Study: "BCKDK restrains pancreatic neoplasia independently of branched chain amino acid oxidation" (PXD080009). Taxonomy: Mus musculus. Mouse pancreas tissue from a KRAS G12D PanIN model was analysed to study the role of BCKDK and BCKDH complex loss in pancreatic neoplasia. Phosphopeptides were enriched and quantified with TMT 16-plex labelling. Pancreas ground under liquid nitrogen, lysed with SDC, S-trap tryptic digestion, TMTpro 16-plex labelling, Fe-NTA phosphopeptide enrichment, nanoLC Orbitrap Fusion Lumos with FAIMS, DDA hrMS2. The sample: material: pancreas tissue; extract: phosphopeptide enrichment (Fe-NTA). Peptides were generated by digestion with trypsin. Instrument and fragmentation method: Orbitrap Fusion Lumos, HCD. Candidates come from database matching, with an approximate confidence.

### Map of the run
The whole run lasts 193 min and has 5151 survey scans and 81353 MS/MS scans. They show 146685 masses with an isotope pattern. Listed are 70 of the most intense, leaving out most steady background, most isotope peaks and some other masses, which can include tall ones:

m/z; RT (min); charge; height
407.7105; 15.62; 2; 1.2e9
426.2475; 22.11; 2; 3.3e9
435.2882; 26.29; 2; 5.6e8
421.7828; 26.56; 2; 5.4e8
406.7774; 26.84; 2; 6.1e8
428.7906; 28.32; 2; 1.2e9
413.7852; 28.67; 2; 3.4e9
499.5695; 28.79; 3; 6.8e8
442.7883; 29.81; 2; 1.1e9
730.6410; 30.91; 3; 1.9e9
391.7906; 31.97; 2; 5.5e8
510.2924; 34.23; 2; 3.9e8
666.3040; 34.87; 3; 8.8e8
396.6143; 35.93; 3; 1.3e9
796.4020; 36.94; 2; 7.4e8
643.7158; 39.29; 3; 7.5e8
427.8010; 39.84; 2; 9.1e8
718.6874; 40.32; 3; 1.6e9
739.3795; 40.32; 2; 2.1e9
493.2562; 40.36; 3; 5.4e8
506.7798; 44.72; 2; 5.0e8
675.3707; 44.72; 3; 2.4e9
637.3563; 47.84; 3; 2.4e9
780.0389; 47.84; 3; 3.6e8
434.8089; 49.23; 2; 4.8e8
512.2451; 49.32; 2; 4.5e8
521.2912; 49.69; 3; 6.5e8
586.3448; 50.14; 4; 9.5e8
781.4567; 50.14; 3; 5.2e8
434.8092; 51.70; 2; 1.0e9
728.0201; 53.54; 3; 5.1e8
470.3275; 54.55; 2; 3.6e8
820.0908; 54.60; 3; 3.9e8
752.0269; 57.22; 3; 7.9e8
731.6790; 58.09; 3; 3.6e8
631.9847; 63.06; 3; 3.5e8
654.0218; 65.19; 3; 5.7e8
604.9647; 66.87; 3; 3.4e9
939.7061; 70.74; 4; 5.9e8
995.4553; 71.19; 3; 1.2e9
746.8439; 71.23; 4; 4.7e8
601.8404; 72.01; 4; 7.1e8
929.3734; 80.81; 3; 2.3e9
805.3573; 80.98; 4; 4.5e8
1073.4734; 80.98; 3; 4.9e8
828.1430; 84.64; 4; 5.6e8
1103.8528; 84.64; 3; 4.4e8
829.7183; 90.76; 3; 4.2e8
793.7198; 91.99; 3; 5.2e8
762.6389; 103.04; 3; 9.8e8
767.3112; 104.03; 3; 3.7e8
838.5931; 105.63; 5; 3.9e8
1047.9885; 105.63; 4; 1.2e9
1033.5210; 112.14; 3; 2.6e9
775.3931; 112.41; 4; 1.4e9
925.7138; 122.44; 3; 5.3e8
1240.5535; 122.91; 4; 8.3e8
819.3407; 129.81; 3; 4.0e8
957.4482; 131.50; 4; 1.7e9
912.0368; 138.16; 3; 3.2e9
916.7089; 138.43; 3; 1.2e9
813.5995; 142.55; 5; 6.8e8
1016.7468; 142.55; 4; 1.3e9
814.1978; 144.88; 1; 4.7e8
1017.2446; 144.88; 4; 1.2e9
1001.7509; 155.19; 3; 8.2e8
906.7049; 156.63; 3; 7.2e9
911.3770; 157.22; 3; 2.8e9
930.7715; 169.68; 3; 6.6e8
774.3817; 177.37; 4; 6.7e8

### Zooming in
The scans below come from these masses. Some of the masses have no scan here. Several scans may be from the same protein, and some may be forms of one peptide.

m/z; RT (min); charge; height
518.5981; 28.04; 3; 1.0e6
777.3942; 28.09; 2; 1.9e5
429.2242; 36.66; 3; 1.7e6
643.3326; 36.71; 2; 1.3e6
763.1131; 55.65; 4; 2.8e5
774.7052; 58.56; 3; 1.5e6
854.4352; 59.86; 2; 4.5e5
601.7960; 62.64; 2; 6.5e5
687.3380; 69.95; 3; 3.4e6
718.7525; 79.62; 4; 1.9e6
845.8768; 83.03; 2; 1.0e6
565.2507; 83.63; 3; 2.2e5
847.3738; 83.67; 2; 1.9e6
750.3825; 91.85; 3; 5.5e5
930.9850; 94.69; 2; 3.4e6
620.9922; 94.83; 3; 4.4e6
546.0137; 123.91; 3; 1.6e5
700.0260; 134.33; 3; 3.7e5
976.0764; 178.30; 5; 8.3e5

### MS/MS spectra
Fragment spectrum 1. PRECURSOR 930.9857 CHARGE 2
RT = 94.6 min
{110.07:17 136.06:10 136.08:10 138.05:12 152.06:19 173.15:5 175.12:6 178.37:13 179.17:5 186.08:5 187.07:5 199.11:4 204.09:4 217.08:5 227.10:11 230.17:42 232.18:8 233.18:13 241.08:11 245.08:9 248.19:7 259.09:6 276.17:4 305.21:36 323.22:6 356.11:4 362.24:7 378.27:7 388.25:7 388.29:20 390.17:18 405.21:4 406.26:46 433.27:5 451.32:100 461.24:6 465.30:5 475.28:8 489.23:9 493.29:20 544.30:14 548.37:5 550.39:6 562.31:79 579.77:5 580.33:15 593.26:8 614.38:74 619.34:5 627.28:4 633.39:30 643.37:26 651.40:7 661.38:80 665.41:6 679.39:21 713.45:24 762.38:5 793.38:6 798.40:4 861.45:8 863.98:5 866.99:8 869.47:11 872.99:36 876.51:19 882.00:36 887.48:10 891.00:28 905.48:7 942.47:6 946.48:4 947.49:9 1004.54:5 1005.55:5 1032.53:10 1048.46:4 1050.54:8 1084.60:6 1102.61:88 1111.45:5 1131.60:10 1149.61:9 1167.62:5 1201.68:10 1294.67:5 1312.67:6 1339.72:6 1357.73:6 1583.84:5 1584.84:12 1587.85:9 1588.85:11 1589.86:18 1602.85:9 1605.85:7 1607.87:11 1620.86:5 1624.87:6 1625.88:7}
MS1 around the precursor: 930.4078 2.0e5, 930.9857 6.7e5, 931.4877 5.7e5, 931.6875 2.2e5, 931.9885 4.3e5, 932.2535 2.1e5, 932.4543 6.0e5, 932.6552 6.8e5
Peaks accounted for: {"451.32": "y1+", "614.38": "y2+", "713.45": "y3+", "876.51": "y4+", "1005.55": "y5+", "1102.61": "y6+", "1201.68": "y7+", "406.26": "b1+", "493.29": "b2+", "1084.60": "y6-H2O+", "1357.73": "y9-H3PO4+", "475.28": "b2-H2O+", "562.31": "b3-H3PO4+", "661.38": "b4-H3PO4+", "887.48": "b6-H3PO4+", "1050.54": "b7-H3PO4+", "1149.61": "b8-H3PO4+", "1312.67": "b9-H3PO4+", "378.27": "a1+", "465.30": "a2+", "882.00": "precursor-H3PO4++", "199.11": "internal-PE-CO", "227.10": "internal-PE", "390.17": "internal-PEY", "489.23": "internal-VPEY", "136.08": "immonium Y", "305.21": "intact tag"}
Candidate: (tmtpro)-TSS(ph)VPEYVYK(tmtpro)
Estimated confidence: 98%
Alternatives: nothing close
Protein: Plakophilin-2 (Pkp2, Q9CQ73)

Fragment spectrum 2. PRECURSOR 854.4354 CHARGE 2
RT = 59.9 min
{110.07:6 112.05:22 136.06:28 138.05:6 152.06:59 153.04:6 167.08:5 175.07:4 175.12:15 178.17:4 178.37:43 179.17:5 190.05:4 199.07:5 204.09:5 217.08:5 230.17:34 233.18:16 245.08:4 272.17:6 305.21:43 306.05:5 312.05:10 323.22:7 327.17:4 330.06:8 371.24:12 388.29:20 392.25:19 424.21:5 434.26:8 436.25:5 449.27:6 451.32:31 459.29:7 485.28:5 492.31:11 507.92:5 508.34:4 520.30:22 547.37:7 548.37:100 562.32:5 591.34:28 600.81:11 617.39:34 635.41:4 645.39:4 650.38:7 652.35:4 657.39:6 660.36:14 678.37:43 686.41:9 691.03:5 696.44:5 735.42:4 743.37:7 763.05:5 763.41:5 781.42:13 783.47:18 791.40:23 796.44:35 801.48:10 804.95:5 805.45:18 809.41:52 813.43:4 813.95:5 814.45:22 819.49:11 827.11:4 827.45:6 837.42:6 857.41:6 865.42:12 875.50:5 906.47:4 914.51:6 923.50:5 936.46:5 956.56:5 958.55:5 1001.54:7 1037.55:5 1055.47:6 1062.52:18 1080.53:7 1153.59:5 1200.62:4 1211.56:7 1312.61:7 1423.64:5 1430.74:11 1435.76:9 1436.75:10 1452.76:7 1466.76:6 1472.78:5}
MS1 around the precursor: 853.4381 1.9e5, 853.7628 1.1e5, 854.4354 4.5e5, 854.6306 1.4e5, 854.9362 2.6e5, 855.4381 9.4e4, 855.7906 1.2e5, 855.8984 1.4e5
Peaks accounted for: {"451.32": "y1+", "548.37": "y2+", "392.25": "b1+", "449.27": "b2+", "520.30": "b3+", "591.34": "b4+", "678.37": "b5+", "809.41": "b6+", "906.47": "b7+", "617.39": "y3-H3PO4+", "801.48": "y5-H3PO4+", "660.36": "b5-H2O+", "791.40": "b6-H2O+", "1062.52": "b9-H3PO4+", "492.31": "a3+", "650.38": "a5+", "781.42": "a6+", "805.45": "precursor-H3PO4++", "305.21": "intact tag"}
Candidate: (tmtpro)-SGAASMPSS(ph)PK(tmtpro)
Estimated confidence: 55%
Alternatives: (tmtpro)-SGAASMPS(ph)SPK(tmtpro) (45%)
The peaks do not settle the modification site.
Protein: Pleckstrin homology-like domain family B member 2 (Phldb2, Q8K1N2)

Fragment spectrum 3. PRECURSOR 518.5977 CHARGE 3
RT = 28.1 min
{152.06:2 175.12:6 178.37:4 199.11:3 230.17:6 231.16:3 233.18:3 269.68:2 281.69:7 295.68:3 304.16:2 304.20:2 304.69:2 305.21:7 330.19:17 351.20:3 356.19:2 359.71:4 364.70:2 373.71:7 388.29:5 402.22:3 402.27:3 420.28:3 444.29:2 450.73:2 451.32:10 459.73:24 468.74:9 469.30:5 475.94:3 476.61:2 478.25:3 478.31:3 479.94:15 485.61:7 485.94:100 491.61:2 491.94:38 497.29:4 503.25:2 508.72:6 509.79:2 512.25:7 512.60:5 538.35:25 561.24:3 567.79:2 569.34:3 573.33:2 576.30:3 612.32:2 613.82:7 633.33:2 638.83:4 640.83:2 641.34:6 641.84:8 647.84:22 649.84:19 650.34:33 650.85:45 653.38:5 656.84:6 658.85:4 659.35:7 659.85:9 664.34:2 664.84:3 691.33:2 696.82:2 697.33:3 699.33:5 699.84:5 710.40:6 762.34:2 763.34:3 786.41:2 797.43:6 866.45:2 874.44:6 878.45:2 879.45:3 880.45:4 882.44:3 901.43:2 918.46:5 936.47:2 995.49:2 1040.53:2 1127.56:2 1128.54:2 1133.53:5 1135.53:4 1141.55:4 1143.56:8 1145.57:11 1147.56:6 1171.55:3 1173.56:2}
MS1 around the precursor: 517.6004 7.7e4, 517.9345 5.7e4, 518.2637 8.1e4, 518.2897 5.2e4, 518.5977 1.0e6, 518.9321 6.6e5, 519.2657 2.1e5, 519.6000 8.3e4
Peaks accounted for: {"451.32": "y1+", "538.35": "y2+", "269.68": "y2++", "653.38": "y3+", "710.40": "y4+", "797.43": "y5+", "231.16": "b1++", "295.68": "b2++", "508.72": "b6++", "866.45": "y6-H3PO4+", "995.49": "y7-H3PO4+", "573.33": "b2-NH3+", "330.19": "b3-H3PO4++", "373.71": "b4-H3PO4++", "402.22": "b5-H3PO4++", "918.46": "b6-H3PO4+", "459.73": "b6-H3PO4++", "503.25": "b7-H3PO4++", "485.94": "precursor-H3PO4+++", "512.60": "precursor-H2O+++", "305.21": "intact tag"}
Candidate: (tmtpro)-RES(ph)SGDSK(tmtpro)
Estimated confidence: 99%
Alternatives: nothing close
Protein: Echinoderm microtubule-associated protein-like 1 (Eml1, Q05BC3)

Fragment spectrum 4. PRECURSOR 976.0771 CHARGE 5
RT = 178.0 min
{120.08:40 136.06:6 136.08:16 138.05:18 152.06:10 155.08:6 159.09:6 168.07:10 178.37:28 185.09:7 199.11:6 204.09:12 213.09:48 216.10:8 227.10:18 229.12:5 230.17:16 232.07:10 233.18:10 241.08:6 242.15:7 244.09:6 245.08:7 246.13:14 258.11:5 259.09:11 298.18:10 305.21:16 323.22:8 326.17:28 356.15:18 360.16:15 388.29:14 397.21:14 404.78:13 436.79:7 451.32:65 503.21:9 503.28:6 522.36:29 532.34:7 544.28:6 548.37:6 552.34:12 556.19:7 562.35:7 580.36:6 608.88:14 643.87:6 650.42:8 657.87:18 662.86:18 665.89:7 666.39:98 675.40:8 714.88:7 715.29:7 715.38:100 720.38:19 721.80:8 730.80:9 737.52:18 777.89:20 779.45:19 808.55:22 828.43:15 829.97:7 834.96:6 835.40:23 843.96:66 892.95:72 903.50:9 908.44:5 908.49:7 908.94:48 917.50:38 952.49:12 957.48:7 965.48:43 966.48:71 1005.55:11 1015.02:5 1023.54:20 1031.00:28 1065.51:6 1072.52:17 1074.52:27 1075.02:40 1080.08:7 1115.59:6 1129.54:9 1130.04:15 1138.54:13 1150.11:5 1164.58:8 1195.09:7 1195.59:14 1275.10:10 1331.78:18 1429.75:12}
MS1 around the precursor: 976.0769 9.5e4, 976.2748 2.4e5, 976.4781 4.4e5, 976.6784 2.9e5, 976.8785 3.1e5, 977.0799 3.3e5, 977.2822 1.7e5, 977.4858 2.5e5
Peaks accounted for: {"451.32": "y1+", "522.36": "y2+", "650.42": "y3+", "908.49": "y5+", "1005.55": "y6+", "503.28": "y6++", "662.86": "y8++", "720.38": "y9++", "777.89": "y10++", "835.40": "y11++", "908.94": "y12++", "965.48": "y13++", "1031.00": "y14++", "1074.52": "y15++", "1138.54": "y16++", "1195.09": "y17++", "1275.10": "y18++", "737.52": "b1+", "808.55": "b2+", "404.78": "b2++", "657.87": "b6++", "1429.75": "b7+", "715.38": "b7++", "828.43": "b9++", "892.95": "b10++", "966.48": "b11++", "1015.02": "b12++", "1072.52": "b13++", "1164.58": "b15++", "1065.51": "y15-H2O++", "1129.54": "y16-H2O++", "1130.04": "y16-NH3++", "552.34": "b5-H3PO4++", "608.88": "b6-H3PO4++", "1331.78": "b7-H3PO4+", "666.39": "b7-H3PO4++", "843.96": "b10-H3PO4++", "917.50": "b11-H3PO4++", "957.48": "b11-H2O++", "1023.54": "b13-H3PO4++", "1080.08": "b14-H3PO4++", "1115.59": "b15-H3PO4++", "185.09": "internal-DP-CO", "199.11": "internal-PE-CO", "213.09": "internal-DP", "216.10": "internal-QS", "227.10": "internal-PE", "229.12": "internal-ID", "232.07": "internal-AC(cam)", "241.08": "internal-EE-H2O", "242.15": "internal-LQ", "258.11": "internal-EQ", "259.09": "internal-EE", "326.17": "internal-IDP", "356.15": "internal-PEE", "360.16": "internal-FPD", "397.21": "internal-PDLA", "503.21": "internal-PEEF", "715.29": "internal-PEEFPD", "120.08": "immonium F", "136.08": "immonium Y", "305.21": "intact tag", "1075.02": "y15++ isotope", "1195.59": "y17++ isotope"}
Candidate: (tmtpro)-K(tmtpro)APS(ph)EIDPEEFPDLAC(cam)LQSMIFDDDRYPEEQAK(tmtpro)
Estimated confidence: 99%
Alternatives: nothing close
Protein: Tetratricopeptide repeat protein 4 (Ttc4, Q8R3H9)

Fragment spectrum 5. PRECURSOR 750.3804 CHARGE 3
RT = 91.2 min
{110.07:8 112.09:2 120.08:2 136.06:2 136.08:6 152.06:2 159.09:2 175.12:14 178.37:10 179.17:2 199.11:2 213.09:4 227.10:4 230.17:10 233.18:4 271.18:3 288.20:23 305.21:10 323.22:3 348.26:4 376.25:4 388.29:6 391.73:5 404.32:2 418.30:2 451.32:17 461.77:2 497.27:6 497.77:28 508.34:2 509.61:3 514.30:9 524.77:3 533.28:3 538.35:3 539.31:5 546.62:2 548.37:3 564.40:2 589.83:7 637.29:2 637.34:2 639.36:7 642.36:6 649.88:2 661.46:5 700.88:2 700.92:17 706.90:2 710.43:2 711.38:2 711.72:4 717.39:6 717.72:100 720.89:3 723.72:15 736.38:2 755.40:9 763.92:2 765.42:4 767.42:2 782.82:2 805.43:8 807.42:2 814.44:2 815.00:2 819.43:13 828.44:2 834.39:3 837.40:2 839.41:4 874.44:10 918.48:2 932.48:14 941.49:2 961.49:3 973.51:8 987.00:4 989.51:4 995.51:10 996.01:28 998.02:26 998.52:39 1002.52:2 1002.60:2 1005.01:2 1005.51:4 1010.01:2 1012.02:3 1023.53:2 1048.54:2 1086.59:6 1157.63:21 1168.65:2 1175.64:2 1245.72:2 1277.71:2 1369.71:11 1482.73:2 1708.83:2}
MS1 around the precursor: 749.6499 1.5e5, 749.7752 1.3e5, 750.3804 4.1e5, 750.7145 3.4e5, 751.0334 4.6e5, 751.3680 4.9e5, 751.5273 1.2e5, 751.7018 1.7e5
Peaks accounted for: {"175.12": "y1+", "288.20": "y2+", "514.30": "y4+", "642.36": "y5+", "376.25": "b1+", "539.31": "b2+", "391.73": "b4++", "497.77": "b6++", "533.28": "b7++", "589.83": "b8++", "1277.71": "b9+", "639.36": "b9++", "720.89": "b10++", "271.18": "y2-NH3+", "497.27": "y4-NH3+", "711.38": "y6-H3PO4+", "874.44": "y7-H3PO4+", "973.51": "y8-H3PO4+", "1086.59": "y9-H3PO4+", "1157.63": "y10-H3PO4+", "1369.71": "y12-H3PO4+", "765.42": "b4-NH3+", "1048.54": "b7-NH3+", "524.77": "b7-NH3++", "755.40": "b11-H3PO4++", "819.43": "b12-H3PO4++", "932.48": "b14-H3PO4++", "348.26": "a1+", "717.72": "precursor-H3PO4+++", "199.11": "internal-PE-CO", "213.09": "internal-PD", "227.10": "internal-PE", "112.09": "immonium R-NH3", "136.08": "immonium Y", "305.21": "intact tag"}
Candidate: (tmtpro)-AYSRPDALVYS(ph)QPEIR
Estimated confidence: 99%
Alternatives: nothing close
Protein: Tyrosine-protein phosphatase non-receptor type 21 (Ptpn21, Q62136)

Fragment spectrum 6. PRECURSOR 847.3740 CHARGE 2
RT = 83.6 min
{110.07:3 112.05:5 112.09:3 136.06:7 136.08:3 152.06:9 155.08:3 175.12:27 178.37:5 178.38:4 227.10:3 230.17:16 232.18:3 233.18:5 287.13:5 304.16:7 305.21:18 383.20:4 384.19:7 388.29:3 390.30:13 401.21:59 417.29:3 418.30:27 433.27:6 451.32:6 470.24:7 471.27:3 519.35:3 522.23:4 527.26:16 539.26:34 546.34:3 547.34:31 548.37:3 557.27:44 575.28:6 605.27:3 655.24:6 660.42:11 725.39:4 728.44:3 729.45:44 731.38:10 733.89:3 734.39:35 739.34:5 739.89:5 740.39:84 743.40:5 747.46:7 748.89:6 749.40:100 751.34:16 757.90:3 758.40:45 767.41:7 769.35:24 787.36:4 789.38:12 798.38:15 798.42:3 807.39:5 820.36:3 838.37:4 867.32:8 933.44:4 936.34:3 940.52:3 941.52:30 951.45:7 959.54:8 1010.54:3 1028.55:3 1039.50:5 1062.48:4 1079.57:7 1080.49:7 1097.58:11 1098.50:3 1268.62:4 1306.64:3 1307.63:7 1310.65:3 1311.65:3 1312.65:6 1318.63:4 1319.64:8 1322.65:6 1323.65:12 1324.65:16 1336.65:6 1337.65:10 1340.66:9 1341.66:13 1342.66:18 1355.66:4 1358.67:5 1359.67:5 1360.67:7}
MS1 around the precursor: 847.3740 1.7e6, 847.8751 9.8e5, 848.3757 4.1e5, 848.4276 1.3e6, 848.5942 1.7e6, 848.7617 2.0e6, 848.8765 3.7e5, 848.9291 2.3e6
Peaks accounted for: {"175.12": "y1+", "304.16": "y2+", "401.21": "y3+", "655.24": "y5+", "867.32": "y7+", "418.30": "b1+", "547.34": "b2+", "660.42": "b3+", "1039.50": "b6+", "287.13": "y2-NH3+", "383.20": "y3-H2O+", "384.19": "y3-NH3+", "470.24": "y4-H3PO4+", "557.27": "y5-H3PO4+", "769.35": "y7-H3PO4+", "936.34": "y8-H3PO4+", "729.45": "b4-H3PO4+", "941.52": "b6-H3PO4+", "1028.55": "b7-H3PO4+", "390.30": "a1+", "519.35": "a2+", "798.38": "precursor-H3PO4++", "838.37": "precursor-H2O++", "112.09": "immonium R-NH3", "305.21": "intact tag"}
Candidate: (tmtpro)-LEIS(ph)PDSS(ph)PER
Estimated confidence: 99%
Alternatives: nothing close
Protein: Plakophilin-2 (Pkp2, Q9CQ73)

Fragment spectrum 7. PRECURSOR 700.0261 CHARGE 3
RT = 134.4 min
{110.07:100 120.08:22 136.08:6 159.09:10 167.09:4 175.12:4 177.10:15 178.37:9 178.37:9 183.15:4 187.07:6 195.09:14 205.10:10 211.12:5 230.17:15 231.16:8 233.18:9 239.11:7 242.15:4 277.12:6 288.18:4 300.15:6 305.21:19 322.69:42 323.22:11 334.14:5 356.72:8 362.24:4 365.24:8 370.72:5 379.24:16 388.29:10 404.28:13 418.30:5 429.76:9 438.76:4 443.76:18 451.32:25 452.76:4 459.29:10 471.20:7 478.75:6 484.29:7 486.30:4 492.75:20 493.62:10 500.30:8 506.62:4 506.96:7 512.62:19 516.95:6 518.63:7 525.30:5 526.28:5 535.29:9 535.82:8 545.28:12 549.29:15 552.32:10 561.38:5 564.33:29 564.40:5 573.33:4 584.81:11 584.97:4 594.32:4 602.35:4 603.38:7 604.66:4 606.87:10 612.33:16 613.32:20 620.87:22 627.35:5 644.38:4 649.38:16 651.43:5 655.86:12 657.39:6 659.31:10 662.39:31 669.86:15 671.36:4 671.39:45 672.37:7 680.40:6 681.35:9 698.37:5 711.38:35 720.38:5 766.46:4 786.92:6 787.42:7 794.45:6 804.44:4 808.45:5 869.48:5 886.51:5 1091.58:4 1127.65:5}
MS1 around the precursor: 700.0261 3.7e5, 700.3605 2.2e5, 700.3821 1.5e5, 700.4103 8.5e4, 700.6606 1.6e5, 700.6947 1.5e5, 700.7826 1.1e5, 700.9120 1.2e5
Peaks accounted for: {"659.31": "y6+", "231.16": "b1++", "288.18": "b2++", "492.75": "b5++", "549.29": "b6++", "584.81": "b7++", "613.32": "b8++", "669.86": "b9++", "720.38": "b10++", "300.15": "y3-H2O+", "644.38": "b3-H3PO4+", "322.69": "b3-H3PO4++", "379.24": "b4-H3PO4++", "886.51": "b5-H3PO4+", "443.76": "b5-H3PO4++", "500.30": "b6-H3PO4++", "535.82": "b7-H3PO4++", "1127.65": "b8-H3PO4+", "564.33": "b8-H3PO4++", "620.87": "b9-H3PO4++", "671.39": "b10-H3PO4++", "711.38": "b10-H2O++", "167.09": "internal-HG-CO", "177.10": "internal-GF-CO", "187.07": "internal-EG", "195.09": "internal-HG", "205.10": "internal-GF", "211.12": "internal-TH-CO", "239.11": "internal-TH", "242.15": "internal-IAG", "277.12": "internal-FE", "334.14": "internal-GFE", "471.20": "internal-HGFE", "110.07": "immonium H", "120.08": "immonium F", "305.21": "intact tag"}
Candidate: (tmtpro)-RNS(ph)IEIAGLTHGFEGL
Estimated confidence: 99%
Alternatives: nothing close
Protein: Tyrosine-protein phosphatase non-receptor type 21 (Ptpn21, Q62136)

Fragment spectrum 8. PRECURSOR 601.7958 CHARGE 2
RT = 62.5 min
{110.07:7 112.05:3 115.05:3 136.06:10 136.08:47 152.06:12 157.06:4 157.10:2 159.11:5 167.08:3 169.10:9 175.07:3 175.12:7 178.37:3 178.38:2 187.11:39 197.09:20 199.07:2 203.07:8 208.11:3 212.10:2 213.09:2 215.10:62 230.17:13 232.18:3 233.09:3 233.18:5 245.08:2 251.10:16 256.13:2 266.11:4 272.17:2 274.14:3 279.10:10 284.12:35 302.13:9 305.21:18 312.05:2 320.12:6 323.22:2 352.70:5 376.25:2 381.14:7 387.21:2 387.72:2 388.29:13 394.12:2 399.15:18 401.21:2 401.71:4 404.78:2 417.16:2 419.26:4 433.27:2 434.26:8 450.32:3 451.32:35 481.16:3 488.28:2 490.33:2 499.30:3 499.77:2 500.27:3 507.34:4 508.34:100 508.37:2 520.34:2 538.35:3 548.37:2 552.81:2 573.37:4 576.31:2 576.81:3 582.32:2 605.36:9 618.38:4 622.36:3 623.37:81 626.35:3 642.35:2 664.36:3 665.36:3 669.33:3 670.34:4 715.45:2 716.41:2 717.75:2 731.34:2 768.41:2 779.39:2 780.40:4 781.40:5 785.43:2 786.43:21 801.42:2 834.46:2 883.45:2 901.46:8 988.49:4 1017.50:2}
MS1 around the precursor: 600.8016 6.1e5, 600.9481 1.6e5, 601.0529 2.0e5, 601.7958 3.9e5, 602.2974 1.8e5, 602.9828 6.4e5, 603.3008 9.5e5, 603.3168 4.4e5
Peaks accounted for: none made
Candidate: no peptide assigned

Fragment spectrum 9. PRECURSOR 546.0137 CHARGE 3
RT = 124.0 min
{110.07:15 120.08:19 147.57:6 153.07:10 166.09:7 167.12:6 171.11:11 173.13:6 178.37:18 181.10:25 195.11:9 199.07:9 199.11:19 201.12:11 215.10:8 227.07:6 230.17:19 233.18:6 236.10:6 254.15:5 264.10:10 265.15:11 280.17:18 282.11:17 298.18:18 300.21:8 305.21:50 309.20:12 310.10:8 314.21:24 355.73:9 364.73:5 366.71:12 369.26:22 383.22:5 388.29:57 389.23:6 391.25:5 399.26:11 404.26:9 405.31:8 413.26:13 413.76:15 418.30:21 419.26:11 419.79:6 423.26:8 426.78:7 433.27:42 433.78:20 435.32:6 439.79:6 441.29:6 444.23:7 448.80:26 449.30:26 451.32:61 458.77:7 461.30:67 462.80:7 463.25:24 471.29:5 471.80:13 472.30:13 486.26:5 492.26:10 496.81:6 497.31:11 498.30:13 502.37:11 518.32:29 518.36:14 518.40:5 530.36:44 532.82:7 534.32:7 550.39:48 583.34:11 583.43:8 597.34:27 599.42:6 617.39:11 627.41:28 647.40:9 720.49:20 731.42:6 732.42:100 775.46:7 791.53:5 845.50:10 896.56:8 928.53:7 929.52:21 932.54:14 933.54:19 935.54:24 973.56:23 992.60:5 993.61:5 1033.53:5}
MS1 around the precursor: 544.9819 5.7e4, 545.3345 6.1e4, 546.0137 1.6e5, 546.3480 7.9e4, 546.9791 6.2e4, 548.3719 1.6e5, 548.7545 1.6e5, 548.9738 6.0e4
Peaks accounted for: {"451.32": "y1+", "550.39": "y2+", "720.49": "y4+", "791.53": "y5+", "419.26": "b1+", "518.32": "b2+", "617.39": "b3+", "732.42": "b4+", "845.50": "b5+", "973.56": "b7+", "305.21": "intact tag"}
Candidate: (tmtpro)-NVVDIAGLVK(tmtpro)
Estimated confidence: 99%
Alternatives: nothing close
Protein: Obg-like ATPase 1 (Ola1, Q9CZ30)

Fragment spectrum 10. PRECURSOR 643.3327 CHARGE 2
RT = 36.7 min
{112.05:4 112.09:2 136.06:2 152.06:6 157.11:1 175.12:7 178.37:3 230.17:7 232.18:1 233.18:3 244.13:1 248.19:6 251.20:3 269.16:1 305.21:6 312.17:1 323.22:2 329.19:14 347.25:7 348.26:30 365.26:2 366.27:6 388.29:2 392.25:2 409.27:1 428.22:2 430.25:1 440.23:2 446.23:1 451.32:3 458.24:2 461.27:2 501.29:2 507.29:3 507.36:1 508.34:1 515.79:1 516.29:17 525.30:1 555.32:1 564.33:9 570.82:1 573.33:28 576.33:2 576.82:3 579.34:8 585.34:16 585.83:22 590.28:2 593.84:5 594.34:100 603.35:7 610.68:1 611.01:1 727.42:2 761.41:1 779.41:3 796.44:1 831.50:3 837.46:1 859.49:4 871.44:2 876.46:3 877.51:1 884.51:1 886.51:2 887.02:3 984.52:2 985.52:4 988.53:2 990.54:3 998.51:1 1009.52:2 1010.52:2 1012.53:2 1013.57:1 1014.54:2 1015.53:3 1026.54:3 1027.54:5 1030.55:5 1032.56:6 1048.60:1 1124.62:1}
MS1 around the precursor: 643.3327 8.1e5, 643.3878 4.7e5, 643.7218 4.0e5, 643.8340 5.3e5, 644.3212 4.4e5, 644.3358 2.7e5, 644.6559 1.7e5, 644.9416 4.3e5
Peaks accounted for: {"175.12": "y1+", "329.19": "y3+", "458.24": "y4+", "727.42": "y6+", "392.25": "b1+", "157.11": "y1-H2O+", "312.17": "y3-NH3+", "440.23": "y4-H2O+", "796.44": "y7-H3PO4+", "461.27": "b2-H3PO4+", "859.49": "b5-H3PO4+", "430.25": "b5-H3PO4++", "1013.57": "b7-H3PO4+", "507.29": "b7-H3PO4++", "594.34": "precursor-H3PO4++", "112.09": "immonium R-NH3", "305.21": "intact tag"}
Candidate: (tmtpro)-SS(ph)LREPGR
Estimated confidence: 98%
Alternatives: nothing close
Protein: Plakophilin-2 (Pkp2, Q9CQ73)

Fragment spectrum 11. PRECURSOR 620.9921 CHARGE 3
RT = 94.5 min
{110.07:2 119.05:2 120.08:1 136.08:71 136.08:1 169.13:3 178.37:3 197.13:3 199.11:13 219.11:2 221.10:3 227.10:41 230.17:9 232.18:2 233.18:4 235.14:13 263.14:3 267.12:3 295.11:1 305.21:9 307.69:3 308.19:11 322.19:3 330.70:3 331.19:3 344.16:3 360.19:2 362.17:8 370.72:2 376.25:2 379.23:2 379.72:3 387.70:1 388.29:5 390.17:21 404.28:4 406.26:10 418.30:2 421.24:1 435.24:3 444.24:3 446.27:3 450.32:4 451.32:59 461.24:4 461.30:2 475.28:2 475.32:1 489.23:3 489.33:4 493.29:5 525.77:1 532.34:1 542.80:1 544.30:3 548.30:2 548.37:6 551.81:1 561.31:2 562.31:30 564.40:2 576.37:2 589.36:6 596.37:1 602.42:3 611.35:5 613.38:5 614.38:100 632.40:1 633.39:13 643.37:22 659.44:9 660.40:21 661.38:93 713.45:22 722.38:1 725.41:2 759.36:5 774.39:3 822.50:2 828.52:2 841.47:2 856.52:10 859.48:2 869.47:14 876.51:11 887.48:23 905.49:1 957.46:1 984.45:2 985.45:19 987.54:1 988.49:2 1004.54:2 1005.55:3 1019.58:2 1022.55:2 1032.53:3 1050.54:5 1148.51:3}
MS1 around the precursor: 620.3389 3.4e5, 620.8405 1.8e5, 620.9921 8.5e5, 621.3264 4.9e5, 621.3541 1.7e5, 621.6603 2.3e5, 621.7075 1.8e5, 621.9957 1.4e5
Same neutral mass as scan 1, at another charge and at about the same time. Shared peaks include that scan's b1+, b2+, y1+, y2+, y3+, y4+ and y5+.
Peaks accounted for: {"451.32": "y1+", "614.38": "y2+", "307.69": "y2++", "713.45": "y3+", "876.51": "y4+", "1005.55": "y5+", "551.81": "y6++", "406.26": "b1+", "493.29": "b2+", "759.36": "b4+", "985.45": "b6+", "1148.51": "b7+", "596.37": "y2-H2O+", "859.48": "y4-NH3+", "987.54": "y5-H2O+", "542.80": "y6-H2O++", "475.28": "b2-H2O+", "562.31": "b3-H3PO4+", "661.38": "b4-H3PO4+", "887.48": "b6-H3PO4+", "1050.54": "b7-H3PO4+", "957.46": "a6+", "169.13": "internal-VP-CO", "197.13": "internal-VP", "199.11": "internal-PE-CO", "227.10": "internal-PE", "235.14": "internal-YV-CO", "263.14": "internal-YV", "390.17": "internal-PEY", "489.23": "internal-VPEY", "136.08": "immonium Y", "305.21": "intact tag"}
Candidate: (tmtpro)-TSS(ph)VPEYVYK(tmtpro)
Estimated confidence: 98%
Alternatives: nothing close
Protein: Plakophilin-2 (Pkp2, Q9CQ73)

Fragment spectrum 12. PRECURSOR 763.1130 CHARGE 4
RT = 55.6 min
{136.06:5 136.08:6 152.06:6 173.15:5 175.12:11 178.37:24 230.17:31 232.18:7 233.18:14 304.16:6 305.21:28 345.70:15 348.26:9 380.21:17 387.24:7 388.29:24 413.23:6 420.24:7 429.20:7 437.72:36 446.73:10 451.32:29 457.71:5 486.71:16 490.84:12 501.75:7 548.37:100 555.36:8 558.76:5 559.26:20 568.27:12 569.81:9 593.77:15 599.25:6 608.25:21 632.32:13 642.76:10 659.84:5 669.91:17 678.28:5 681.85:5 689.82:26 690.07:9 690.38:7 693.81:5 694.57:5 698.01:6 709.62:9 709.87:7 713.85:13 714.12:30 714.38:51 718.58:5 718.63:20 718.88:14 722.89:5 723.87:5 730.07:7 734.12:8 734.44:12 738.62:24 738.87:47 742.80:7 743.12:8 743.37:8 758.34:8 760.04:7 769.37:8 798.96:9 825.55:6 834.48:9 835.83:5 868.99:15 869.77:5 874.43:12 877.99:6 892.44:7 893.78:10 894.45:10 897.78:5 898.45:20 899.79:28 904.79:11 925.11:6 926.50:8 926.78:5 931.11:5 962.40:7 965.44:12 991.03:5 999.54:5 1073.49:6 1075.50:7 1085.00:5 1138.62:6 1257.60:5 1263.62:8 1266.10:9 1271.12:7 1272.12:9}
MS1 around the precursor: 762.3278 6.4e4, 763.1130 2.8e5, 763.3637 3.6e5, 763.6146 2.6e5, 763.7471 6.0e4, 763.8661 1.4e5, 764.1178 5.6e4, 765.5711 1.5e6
Peaks accounted for: {"451.32": "y1+", "548.37": "y2+", "490.84": "y3++", "555.36": "y4++", "669.91": "y7++", "734.44": "y8++", "798.96": "y9++", "834.48": "y10++", "690.38": "b4+", "345.70": "b4++", "429.20": "b5++", "486.71": "b6++", "608.25": "b8++", "868.99": "y11-H3PO4++", "926.50": "y12-H3PO4++", "380.21": "b5-H3PO4++", "874.43": "b6-H3PO4+", "437.72": "b6-H3PO4++", "501.75": "b7-H3PO4++", "559.26": "b8-H3PO4++", "599.25": "b8-H2O++", "642.76": "b9-H3PO4++", "678.28": "b10-H3PO4++", "742.80": "b11-H3PO4++", "835.83": "b13-H3PO4++", "738.62": "precursor-H3PO4++++", "305.21": "intact tag", "738.87": "precursor-H3PO4++++ isotope"}
Candidate: (tmtpro)-GGRDS(ph)DQDS(ph)AEEGTAEK(tmtpro)PK(tmtpro)
Estimated confidence: 99%
Alternatives: nothing close
Protein: F-box/LRR-repeat protein 3 (Fbxl3, Q8C4V4)

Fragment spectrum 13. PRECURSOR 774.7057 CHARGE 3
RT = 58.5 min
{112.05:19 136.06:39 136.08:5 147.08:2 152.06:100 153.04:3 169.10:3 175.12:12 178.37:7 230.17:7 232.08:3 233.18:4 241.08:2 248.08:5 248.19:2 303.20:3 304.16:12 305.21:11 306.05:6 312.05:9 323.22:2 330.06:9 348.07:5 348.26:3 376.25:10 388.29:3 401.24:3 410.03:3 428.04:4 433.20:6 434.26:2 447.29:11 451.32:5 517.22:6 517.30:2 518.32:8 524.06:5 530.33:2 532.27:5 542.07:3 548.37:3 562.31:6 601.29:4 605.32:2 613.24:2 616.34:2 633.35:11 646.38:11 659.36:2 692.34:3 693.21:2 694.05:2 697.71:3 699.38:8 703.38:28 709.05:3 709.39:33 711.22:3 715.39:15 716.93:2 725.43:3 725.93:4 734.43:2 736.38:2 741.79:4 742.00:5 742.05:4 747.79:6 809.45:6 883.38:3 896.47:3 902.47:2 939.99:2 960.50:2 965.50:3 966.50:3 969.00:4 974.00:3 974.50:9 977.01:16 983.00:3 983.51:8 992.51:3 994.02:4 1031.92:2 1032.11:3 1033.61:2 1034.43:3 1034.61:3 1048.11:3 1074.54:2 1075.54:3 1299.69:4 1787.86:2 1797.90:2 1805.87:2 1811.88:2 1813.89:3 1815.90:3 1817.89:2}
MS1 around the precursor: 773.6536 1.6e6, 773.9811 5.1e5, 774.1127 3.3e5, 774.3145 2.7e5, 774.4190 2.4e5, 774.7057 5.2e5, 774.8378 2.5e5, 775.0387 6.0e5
Peaks accounted for: {"175.12": "y1+", "304.16": "y2+", "433.20": "y3+", "532.27": "y4+", "376.25": "b1+", "447.29": "b2+", "518.32": "b3+", "646.38": "b4+", "809.45": "b5+", "896.47": "b6+", "601.29": "y5-H3PO4+", "517.30": "y6-H3PO4++", "965.50": "b7-H3PO4+", "348.26": "a1+", "742.05": "precursor-H3PO4+++", "136.08": "immonium Y", "305.21": "intact tag", "966.50": "b7-H3PO4+ isotope"}
Candidate: (tmtpro)-AAAQYSS(ph)QK(tmtpro)S(ph)VEER
Estimated confidence: 80%
Alternatives: (tmtpro)-AAAQYS(ph)SQK(tmtpro)S(ph)VEER (15%)
The peaks do not settle the modification site.
Protein: Plakophilin-2 (Pkp2, Q9CQ73)

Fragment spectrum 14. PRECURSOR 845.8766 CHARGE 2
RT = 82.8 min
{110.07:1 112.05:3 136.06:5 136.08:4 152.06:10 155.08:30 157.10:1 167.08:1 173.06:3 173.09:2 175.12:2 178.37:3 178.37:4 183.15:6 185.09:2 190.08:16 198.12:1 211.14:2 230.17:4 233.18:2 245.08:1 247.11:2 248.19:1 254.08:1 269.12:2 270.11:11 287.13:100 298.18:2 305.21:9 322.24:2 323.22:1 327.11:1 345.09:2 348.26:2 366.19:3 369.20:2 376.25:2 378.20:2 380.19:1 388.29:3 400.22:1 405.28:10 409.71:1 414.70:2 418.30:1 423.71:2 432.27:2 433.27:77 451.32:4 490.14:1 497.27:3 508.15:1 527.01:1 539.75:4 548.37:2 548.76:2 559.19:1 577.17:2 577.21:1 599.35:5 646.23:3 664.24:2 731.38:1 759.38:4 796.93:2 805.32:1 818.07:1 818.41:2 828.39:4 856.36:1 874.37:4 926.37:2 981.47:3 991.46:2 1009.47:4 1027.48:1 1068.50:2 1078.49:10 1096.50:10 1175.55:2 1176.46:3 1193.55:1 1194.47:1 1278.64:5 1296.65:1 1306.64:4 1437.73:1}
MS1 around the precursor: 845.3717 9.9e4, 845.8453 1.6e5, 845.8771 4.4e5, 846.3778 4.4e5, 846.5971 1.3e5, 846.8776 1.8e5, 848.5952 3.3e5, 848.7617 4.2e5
Peaks accounted for: {"190.08": "y2+", "287.13": "y3+", "400.22": "y4+", "497.27": "y5+", "433.27": "b1+", "1194.47": "b7+", "173.06": "y2-NH3+", "269.12": "y3-H2O+", "270.11": "y3-NH3+", "599.35": "b3-H3PO4+", "759.38": "b4-H3PO4+", "926.37": "b5-H2O+", "1009.47": "b6-H3PO4+", "1096.50": "b7-H3PO4+", "1176.46": "b7-H2O+", "1193.55": "b8-H3PO4+", "1306.64": "b9-H3PO4+", "405.28": "a1+", "155.08": "internal-PG", "157.10": "internal-SP-CO", "167.08": "internal-SP-H2O", "183.15": "internal-PL-CO", "185.09": "internal-SP", "211.14": "internal-PL", "298.18": "internal-SPL", "136.08": "immonium Y", "305.21": "intact tag"}
Candidate: (tmtpro)-QPS(ph)C(cam)SYSPLPGN
Estimated confidence: 85%
Alternatives: (tmtpro)-QPSC(cam)SYS(ph)PLPGN (10%)
The peaks do not settle the modification site.
Protein: Eukaryotic translation initiation factor 2-alpha kinase 3 (Eif2ak3, Q9Z2B5)

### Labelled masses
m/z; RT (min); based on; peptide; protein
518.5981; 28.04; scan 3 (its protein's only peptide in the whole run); (tmtpro)-RES(ph)SGDSK(tmtpro); Eml1 (rests on one peptide)
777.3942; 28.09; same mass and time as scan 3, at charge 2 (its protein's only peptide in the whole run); (tmtpro)-RES(ph)SGDSK(tmtpro); Eml1 (rests on one peptide)
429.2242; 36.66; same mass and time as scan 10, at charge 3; (tmtpro)-SS(ph)LREPGR; Pkp2
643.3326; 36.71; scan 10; (tmtpro)-SS(ph)LREPGR; Pkp2
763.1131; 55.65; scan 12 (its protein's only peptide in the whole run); (tmtpro)-GGRDS(ph)DQDS(ph)AEEGTAEK(tmtpro)PK(tmtpro); Fbxl3 (rests on one peptide)
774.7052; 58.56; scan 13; (tmtpro)-AAAQYSS(ph)QK(tmtpro)S(ph)VEER (site uncertain); Pkp2
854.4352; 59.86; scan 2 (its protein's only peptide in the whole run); (tmtpro)-SGAASMPSS(ph)PK(tmtpro) (site uncertain); Phldb2 (rests on one peptide)
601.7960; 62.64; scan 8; no label; -
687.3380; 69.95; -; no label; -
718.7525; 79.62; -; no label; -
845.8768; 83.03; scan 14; (tmtpro)-QPS(ph)C(cam)SYSPLPGN (site uncertain); Eif2ak3
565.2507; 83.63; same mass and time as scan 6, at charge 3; (tmtpro)-LEIS(ph)PDSS(ph)PER; Pkp2
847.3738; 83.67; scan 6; (tmtpro)-LEIS(ph)PDSS(ph)PER; Pkp2
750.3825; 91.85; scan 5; (tmtpro)-AYSRPDALVYS(ph)QPEIR; Ptpn21
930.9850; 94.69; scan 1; (tmtpro)-TSS(ph)VPEYVYK(tmtpro); Pkp2
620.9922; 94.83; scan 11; (tmtpro)-TSS(ph)VPEYVYK(tmtpro); Pkp2
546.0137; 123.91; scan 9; (tmtpro)-NVVDIAGLVK(tmtpro); Ola1
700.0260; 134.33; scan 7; (tmtpro)-RNS(ph)IEIAGLTHGFEGL; Ptpn21
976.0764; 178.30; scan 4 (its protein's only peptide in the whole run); (tmtpro)-K(tmtpro)APS(ph)EIDPEEFPDLAC(cam)LQSMIFDDDRYPEEQAK(tmtpro); Ttc4 (rests on one peptide)

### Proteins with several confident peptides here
- Scans 1, 6, 10, 11 and 13: 4 peptides of Plakophilin-2 (Pkp2, Q9CQ73). These scans cover residues 80-89, 126-139, 148-158 and 268-275 of its 795 residues.
- Scans 5 and 7: 2 peptides of Tyrosine-protein phosphatase non-receptor type 21 (Ptpn21, Q62136). These scans cover residues 482-497 and 635-650 of its 1176 residues.